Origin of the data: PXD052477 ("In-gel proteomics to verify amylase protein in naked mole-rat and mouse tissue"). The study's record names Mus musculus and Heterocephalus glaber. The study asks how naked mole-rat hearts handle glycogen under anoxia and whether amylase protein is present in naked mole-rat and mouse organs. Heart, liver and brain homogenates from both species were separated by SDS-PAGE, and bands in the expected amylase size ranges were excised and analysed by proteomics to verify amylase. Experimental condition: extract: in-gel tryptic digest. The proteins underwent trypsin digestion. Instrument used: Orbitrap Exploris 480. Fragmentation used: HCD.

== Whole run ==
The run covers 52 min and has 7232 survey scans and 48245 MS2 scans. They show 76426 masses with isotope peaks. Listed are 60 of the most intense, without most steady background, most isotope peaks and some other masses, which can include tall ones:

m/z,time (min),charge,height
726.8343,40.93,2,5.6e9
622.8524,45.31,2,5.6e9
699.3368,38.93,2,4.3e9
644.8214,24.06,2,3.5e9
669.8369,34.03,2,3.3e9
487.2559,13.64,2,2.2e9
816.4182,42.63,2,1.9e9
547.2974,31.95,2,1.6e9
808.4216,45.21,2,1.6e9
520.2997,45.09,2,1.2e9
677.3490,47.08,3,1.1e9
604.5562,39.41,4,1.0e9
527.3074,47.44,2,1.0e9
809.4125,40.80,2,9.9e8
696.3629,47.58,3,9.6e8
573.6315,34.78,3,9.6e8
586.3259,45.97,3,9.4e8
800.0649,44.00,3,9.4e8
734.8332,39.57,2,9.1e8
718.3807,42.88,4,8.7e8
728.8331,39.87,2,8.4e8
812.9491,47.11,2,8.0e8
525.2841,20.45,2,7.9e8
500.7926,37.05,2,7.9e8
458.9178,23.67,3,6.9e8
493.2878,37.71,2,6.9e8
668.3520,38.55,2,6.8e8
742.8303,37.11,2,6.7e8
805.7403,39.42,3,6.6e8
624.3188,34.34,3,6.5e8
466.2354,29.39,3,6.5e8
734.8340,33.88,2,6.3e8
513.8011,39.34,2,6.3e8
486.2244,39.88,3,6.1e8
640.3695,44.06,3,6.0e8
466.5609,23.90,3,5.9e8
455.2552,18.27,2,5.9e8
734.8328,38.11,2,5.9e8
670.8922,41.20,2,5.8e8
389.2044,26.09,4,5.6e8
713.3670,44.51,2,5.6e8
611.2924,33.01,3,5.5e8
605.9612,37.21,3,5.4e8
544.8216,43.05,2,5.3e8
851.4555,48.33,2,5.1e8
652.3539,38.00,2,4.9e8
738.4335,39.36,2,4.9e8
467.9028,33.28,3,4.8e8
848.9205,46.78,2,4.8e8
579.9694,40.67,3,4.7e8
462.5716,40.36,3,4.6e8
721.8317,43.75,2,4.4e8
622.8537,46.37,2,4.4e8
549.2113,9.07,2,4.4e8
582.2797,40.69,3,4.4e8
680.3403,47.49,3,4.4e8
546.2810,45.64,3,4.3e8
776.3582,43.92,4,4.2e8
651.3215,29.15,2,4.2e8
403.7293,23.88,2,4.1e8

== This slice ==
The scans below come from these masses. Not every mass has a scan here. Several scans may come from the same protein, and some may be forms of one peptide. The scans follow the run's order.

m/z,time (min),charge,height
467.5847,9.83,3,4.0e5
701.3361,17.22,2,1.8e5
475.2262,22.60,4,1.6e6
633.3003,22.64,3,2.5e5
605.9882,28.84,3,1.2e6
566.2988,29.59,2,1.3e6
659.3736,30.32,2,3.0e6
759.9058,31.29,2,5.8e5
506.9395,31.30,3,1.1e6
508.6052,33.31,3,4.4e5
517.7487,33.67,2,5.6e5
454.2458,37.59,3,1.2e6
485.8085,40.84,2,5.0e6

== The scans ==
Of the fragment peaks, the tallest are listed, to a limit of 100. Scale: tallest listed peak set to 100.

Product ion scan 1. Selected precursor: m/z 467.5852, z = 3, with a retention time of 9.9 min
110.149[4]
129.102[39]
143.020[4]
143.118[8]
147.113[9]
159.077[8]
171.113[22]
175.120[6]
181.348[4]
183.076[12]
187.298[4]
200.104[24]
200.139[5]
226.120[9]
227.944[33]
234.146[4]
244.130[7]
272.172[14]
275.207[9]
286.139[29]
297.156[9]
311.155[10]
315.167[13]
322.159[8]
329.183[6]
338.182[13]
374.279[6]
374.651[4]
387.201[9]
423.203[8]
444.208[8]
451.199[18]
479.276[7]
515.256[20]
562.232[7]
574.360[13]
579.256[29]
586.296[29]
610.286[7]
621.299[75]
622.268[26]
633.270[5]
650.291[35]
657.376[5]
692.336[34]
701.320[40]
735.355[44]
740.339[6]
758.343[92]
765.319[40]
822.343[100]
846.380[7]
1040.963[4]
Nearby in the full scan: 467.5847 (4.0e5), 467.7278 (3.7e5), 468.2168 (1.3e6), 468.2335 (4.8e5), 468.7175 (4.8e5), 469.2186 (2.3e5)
Likeliest peptide: AKDEPSAQAEVKK, 90%
Source protein: Spectrin beta chain (SPTBN2, A0A0P6JW10, Heterocephalus glaber)
Identified fragments: y1-18 129.10, b3 315.17, y5 574.36, b3-18 297.16, y1 147.11, y2 275.21, b4 444.21, y9^2 479.28, b6-18 610.29, y3 374.28, b2 200.14
Another precursor seems to contribute: LGDAQEM[Oxidation]R (2+), giving b2 171.11, y1 175.12, b3 286.14, y3 451.20, y4 579.26, y5 650.29, y6 765.32, y7 822.34

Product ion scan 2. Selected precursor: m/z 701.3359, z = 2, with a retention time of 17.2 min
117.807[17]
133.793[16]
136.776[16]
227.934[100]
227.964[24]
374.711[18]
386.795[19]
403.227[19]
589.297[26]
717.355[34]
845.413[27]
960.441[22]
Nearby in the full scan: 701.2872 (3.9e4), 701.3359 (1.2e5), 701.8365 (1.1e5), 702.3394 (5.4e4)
Likeliest peptide: LAQEDQGAGEVER, 90%
Source protein: Spectrin beta chain (SPTBN2, A0A0P6JW10, Heterocephalus glaber)
Identified fragments: y7 717.36, y8 845.41, y5 589.30, y9 960.44, y3 403.23

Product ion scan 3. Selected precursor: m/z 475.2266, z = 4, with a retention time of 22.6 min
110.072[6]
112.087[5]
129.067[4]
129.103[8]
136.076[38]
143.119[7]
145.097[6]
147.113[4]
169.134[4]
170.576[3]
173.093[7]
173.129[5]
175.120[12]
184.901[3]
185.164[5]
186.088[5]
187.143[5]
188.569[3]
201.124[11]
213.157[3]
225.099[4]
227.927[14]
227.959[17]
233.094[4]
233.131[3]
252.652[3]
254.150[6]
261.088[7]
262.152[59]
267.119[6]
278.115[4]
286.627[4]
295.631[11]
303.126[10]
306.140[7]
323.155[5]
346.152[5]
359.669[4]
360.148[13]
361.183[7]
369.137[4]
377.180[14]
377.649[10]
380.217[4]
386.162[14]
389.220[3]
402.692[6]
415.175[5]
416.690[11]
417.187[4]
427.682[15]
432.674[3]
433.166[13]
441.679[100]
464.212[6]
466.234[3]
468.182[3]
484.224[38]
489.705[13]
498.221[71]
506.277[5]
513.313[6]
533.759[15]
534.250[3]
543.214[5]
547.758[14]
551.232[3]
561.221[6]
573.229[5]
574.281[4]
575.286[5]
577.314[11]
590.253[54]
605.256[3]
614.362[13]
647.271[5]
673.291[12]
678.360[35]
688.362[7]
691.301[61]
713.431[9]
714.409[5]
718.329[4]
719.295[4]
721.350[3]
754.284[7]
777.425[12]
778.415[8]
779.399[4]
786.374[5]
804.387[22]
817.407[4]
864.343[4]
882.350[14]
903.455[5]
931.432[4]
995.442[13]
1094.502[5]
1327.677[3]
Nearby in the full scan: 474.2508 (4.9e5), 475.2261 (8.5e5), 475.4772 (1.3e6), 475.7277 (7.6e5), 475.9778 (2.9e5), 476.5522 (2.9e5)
Likeliest peptide: YNHSHDQLVLTGS[Dehydrated]SDSR, 85%
Source protein: EARP and GARP complex-interacting protein 1 (Eipr1, Q8K0G5, Mus musculus)
Identified fragments: b7^2 441.68, b8^2 498.22, y7 691.30, y2 262.15, y6 590.25, Imm-Y 136.08, y8 804.39, y3 377.18, b7 882.35, b9^2 547.76, b8 995.44, b8-17^2 489.71, b7-17^2 433.17, y3-17 360.15, y7-18 673.29, y1 175.12, y6^2 295.63, b6^2 377.65, b2-17 261.09, b6 754.28, Imm-H 110.07, y5^2 267.12, y8^2 402.69, y4 464.21, y6-17 573.23, y7^2 346.15, b9 1094.50, y9 903.46, b3 415.18, Imm-R-17 112.09, y8-18 786.37, b2 278.12, b6-17^2 369.14, int(HS) 225.10, y6-18^2 286.63, b7-18 864.34, int(SHDQ) 468.18, y13^3 466.23, b7-18^2 432.67

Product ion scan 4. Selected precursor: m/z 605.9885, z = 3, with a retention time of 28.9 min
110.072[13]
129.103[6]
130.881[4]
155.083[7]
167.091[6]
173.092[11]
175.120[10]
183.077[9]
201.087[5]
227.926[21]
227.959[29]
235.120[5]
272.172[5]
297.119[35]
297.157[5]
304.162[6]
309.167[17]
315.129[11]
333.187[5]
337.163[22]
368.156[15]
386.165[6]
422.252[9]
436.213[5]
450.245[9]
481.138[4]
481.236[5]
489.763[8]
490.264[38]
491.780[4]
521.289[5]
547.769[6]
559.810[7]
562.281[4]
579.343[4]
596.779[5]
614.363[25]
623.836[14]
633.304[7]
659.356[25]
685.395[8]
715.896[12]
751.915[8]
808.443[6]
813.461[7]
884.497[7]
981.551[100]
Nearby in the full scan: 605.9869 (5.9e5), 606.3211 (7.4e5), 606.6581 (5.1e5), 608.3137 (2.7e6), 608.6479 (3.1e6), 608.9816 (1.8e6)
Likeliest peptide: EANALAAGHPAQAPAISAR, 99%
Source protein: Spectrin beta chain (SPTBN2, A0A0P6JW10, Heterocephalus glaber)
Identified fragments: y10 981.55, b3-18 297.12, y6 614.36, y14^2 659.36, int(AAGH) 337.16, b4-18 368.16, y13^2 623.84, Imm-H 110.07, y15^2 715.90, a2 173.09, b3 315.13, y1 175.12, b2-18 183.08, y7 685.40, y11^2 559.81, y8 813.46, y9 884.50, b4 386.17, y17^2 808.44, b5-18 481.24, y3 333.19, int(HP) 235.12, int(PAQ) 297.16, b2 201.09

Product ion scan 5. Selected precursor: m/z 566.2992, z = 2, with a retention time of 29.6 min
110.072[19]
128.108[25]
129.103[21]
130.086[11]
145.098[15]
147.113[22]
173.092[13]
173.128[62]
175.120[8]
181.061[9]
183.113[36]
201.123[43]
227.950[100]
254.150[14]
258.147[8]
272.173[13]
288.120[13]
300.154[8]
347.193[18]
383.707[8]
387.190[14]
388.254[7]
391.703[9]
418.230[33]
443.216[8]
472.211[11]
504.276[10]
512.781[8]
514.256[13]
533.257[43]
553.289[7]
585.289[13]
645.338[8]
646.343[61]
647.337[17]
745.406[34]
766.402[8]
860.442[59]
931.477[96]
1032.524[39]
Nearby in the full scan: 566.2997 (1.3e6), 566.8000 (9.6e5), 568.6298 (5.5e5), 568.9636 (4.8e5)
Likeliest peptide: VTADVIDAAEK, 99%
Source protein: D-3-phosphoglycerate dehydrogenase (PHGDH, G5BV17, Heterocephalus glaber)
Identified fragments: y9 931.48, a2 173.13, y6 646.34, y8 860.44, b2 201.12, y5 533.26, y10 1032.52, b2-18 183.11, y7 745.41, y4 418.23, y1 147.11, y1-18 129.10, y3 347.19, int(TA-28) 145.10, b4 387.19, b3-18 254.15, int(TA) 173.09, int(TAD) 288.12, y1-17 130.09, y2-18 258.15, int(IDA) 300.15, int(DVID) 443.22

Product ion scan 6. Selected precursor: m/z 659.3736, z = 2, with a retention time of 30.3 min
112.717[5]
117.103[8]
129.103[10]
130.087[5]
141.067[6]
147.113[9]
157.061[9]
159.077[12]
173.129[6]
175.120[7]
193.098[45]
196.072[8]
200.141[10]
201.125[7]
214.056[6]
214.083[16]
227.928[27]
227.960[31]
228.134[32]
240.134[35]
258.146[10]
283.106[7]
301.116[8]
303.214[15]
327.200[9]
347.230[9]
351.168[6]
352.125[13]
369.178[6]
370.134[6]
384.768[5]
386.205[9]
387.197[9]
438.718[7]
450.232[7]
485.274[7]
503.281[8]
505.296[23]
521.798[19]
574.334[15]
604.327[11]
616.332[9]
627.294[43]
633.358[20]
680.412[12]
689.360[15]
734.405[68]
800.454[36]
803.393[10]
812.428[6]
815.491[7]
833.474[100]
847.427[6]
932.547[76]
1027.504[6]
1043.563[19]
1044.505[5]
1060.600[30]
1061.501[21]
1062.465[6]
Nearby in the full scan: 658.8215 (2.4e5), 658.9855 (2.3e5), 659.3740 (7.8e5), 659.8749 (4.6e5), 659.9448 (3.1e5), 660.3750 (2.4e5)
Likeliest peptide: GTVQVVTQGTSLK, 99%
Source protein: D-3-phosphoglycerate dehydrogenase (PHGDH, G5BV17, Heterocephalus glaber)
Identified fragments: y8 833.47, y9 932.55, y7 734.41, b3-18 240.13, int(VQ) 228.13, y10 1060.60, y5 505.30, y6 633.36, y10-18^2 521.80, b2 159.08, int(VQ-28) 200.14, y1-18 129.10, b3 258.15, y1 147.11, b4 386.21, y6-17 616.33, int(VQV) 327.20, y3 347.23, b5 485.27, int(TV) 201.13, b4-17 369.18, b2-18 141.07, int(TV-28) 173.13, y1-17 130.09

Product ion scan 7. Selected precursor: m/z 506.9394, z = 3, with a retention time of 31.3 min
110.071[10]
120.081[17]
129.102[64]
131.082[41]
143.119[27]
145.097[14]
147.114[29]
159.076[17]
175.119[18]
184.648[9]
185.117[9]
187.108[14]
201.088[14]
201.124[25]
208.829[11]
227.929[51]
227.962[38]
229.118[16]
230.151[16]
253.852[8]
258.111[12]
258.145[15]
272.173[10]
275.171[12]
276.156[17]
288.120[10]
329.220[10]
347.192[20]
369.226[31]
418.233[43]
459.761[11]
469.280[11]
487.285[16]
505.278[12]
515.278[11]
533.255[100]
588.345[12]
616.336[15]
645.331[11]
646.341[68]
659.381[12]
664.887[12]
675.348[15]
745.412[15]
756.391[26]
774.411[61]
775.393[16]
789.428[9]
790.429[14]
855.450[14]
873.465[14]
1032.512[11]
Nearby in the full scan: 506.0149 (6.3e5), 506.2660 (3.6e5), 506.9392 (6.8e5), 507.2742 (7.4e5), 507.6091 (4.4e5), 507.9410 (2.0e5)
Relative to scan 5, the neutral mass is about 387.21 Da heavier. Shared peaks include scan 5's y1, y3, y4, y5, y6, y7 and y10. Moved by the same mass: scan 5's b2 to 588.35 (b6 here), b4 to 774.41 (b8 here).
Likeliest peptide: SATKVTADVIDAAEK, 99%
Source protein: D-3-phosphoglycerate dehydrogenase (PHGDH, G5BV17, Heterocephalus glaber)
Identified fragments: y5 533.26, y6 646.34, y1-18 129.10, b8 774.41, y4 418.23, a2 131.08, y1 147.11, b8-18 756.39, int(VT) 201.12, y3 347.19, b2 159.08, y2 276.16, b5 487.29, int(ID) 229.12, int(TK) 230.15, y7 745.41, y2-18 258.15, int(AE) 201.09, b9 873.47, b9-18 855.45, b7 659.38, int(DAA) 258.11, b6 588.35, b5-18 469.28, y10 1032.51, int(TKV) 329.22, int(TAD) 288.12

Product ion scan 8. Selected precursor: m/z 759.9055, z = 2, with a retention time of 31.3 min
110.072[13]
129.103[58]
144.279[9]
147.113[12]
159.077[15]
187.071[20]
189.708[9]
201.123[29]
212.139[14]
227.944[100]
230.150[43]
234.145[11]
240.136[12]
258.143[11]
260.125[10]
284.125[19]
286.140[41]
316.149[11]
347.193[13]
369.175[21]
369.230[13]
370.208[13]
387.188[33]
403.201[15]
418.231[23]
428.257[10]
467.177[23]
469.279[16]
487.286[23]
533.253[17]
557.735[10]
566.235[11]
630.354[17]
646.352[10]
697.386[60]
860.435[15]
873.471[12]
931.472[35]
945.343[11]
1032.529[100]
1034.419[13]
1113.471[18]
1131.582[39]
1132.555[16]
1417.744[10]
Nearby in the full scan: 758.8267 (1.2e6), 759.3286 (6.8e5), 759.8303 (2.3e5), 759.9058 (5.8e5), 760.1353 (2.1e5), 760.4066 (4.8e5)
Same neutral mass as scan 7, in a different charge state and at about the same time. Shared peaks include that scan's b5, b9, y1, y3, y4, y5, y6 and y10.
Likeliest peptide: SATKVTADVIDAAEK, 99%
Source protein: D-3-phosphoglycerate dehydrogenase (PHGDH, G5BV17, Heterocephalus glaber)
Identified fragments: y10 1032.53, y1-18 129.10, int(ADV) 286.14, y11 1131.58, y9 931.47, int(VTAD) 387.19, b5 487.29, y4 418.23, y12^2 630.35, y5 533.25, b5-18 469.28, b2 159.08, y8 860.44, y3 347.19, b4-18 370.21, b9 873.47, y1 147.11, y2-18 258.14, b3 260.13, y6 646.35

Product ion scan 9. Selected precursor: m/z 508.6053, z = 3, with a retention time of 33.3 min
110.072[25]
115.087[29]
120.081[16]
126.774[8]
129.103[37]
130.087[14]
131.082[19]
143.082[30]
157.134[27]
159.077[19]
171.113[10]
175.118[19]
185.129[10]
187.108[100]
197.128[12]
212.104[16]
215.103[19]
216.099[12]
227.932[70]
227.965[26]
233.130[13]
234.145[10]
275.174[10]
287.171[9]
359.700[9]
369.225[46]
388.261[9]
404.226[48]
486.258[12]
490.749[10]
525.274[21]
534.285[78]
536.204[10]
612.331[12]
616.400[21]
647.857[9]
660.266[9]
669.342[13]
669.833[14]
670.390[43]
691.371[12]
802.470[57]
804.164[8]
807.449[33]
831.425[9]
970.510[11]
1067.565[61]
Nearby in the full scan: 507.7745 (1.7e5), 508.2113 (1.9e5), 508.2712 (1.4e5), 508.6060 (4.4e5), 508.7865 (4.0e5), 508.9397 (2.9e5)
Likeliest peptide: AASAGVPYHGELPVR, 99%
Source protein: Spectrin beta chain (SPTBN2, A0A0P6JW10, Heterocephalus glaber)
Identified fragments: y9^2 534.29, y9 1067.57, y7^2 404.23, y6 670.39, y7 807.45, b2 143.08, a2 115.09, Imm-H 110.07, y9-18^2 525.27, y1 175.12, int(AS-28) 131.08, int(AS) 159.08, b3-18 212.10, y11^2 612.33, int(SAG) 216.10, int(VP) 197.13, y13^2 691.37, y8 970.51, y12^2 647.86

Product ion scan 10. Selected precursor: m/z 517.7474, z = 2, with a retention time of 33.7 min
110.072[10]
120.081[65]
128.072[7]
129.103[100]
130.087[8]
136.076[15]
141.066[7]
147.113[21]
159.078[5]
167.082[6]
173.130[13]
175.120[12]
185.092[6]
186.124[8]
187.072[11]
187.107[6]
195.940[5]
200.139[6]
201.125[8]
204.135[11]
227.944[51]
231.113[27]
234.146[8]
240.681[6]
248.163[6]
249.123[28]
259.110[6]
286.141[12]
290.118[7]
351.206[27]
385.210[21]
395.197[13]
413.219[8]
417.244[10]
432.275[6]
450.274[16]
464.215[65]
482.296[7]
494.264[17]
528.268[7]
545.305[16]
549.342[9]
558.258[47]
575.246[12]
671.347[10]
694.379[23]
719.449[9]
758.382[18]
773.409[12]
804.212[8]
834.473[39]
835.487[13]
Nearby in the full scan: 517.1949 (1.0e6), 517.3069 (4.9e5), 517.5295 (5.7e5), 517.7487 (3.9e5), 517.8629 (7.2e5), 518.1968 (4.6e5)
Likeliest peptide: EFSIYM[Oxidation]TK, 98%
Source protein: Aspartate aminotransferase (Got2, G5AW57, Heterocephalus glaber)
Identified fragments: y1-18 129.10, Imm-F 120.08, y4 558.26, a2 249.12, y6-64 694.38, y1 147.11, y6 758.38, y4-64 494.26, Imm-Y 136.08, y3 395.20, y5 671.35, y1-17 130.09, b2-18 259.11, y2 248.16
Another precursor seems to contribute: AKDGLVVFGK (2+), giving b2 200.14, y2 204.14, y3 351.21, y4 450.27, y5 549.34, y7 719.45, y8 834.47

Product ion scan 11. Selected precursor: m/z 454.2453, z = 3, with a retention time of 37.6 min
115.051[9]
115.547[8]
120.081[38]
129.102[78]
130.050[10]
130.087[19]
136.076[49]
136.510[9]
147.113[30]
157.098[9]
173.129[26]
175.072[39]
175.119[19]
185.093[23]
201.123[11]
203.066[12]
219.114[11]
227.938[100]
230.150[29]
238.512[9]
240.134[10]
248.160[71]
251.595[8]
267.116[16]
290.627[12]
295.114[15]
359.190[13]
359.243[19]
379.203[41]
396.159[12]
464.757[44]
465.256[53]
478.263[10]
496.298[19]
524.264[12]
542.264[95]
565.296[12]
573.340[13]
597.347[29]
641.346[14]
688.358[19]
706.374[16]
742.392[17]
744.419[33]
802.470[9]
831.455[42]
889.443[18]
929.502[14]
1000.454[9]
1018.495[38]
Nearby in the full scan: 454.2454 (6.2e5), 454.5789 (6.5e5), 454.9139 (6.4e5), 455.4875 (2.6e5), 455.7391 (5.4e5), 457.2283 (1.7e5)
Likeliest peptide: LTKEFSIYMTK, 99%
Source protein: Aspartate aminotransferase (Got2, G5AW57, Heterocephalus glaber)
Identified fragments: y4 542.26, y1-18 129.10, y2 248.16, Imm-Y 136.08, y3 379.20, y8 1018.50, Imm-F 120.08, y1 147.11, y2-18 230.15, b6-18 688.36, y1-17 130.09, y7 889.44, y6 742.39, b6 706.37, int(TKE) 359.19, y4-18 524.26, int(YMT) 396.16

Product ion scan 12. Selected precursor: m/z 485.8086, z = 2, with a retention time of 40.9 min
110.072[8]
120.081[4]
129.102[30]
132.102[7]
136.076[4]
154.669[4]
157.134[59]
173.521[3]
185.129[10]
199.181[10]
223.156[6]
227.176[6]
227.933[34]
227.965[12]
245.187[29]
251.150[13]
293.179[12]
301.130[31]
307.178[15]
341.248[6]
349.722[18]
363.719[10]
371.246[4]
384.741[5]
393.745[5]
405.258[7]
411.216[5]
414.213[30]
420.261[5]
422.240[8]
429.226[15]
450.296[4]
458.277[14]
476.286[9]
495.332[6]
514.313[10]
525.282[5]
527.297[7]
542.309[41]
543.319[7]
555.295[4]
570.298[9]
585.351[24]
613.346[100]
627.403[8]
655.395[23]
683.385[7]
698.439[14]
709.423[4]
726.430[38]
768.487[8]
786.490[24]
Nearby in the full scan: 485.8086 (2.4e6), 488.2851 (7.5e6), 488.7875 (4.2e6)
Likeliest peptide: ALKYHILL, 99%
Source protein: EARP and GARP complex-interacting protein 1 (Eipr1, Q8K0G5, Mus musculus)
Identified fragments: b5 613.35, a2 157.13, int(LKYH) 542.31, b6 726.43, int(YH) 301.13, int(YHI) 414.21, y2 245.19, a5 585.35, y6 786.49, int(KYH) 429.23, b5^2 307.18, a6 698.44, b4-18 458.28, int(HI) 251.15, b6^2 363.72, b2 185.13, b4 476.29, Imm-H 110.07, y1 132.10, int(YHIL) 527.30, y4 495.33, y2-18 227.18, int(HI-28) 223.16, y6^2 393.75, b7^2 420.26, Imm-Y 136.08

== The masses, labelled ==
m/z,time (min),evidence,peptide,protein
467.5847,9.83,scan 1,AKDEPSAQAEVKK,SPTBN2
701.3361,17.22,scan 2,LAQEDQGAGEVER,SPTBN2
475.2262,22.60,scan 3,YNHSHDQLVLTGS[Dehydrated]SDSR,Eipr1
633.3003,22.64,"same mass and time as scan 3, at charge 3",YNHSHDQLVLTGS[Dehydrated]SDSR,Eipr1
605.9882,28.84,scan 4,EANALAAGHPAQAPAISAR,SPTBN2
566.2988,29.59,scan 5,VTADVIDAAEK,PHGDH
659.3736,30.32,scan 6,GTVQVVTQGTSLK,PHGDH
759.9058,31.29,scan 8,SATKVTADVIDAAEK,PHGDH
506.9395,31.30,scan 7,SATKVTADVIDAAEK,PHGDH
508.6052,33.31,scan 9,AASAGVPYHGELPVR,SPTBN2
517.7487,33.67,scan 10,EFSIYM[Oxidation]TK,Got2
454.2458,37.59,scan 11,LTKEFSIYMTK,Got2
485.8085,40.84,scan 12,ALKYHILL,Eipr1

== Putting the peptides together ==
- Scans 1, 2, 4 and 9: 4 peptides of Spectrin beta chain (SPTBN2, A0A0P6JW10, Heterocephalus glaber). These scans cover residues 1021-1039, 1449-1461, 1617-1629 and 2258-2272 of its 2385 residues.
- Scans 3 and 12: 2 peptides of EARP and GARP complex-interacting protein 1 (Eipr1, Q8K0G5, Mus musculus). These scans cover residues 280-296 and 379-386 of its 386 residues.
- Scans 5, 6, 7 and 8: 3 peptides of D-3-phosphoglycerate dehydrogenase (PHGDH, G5BV17, Heterocephalus glaber). These scans cover residues 55-69 and 352-364 of its 533 residues.
- Scans 10 and 11: 2 peptides of Aspartate aminotransferase (Got2, G5AW57, Heterocephalus glaber). These scans cover residues 394-404 of its 430 residues.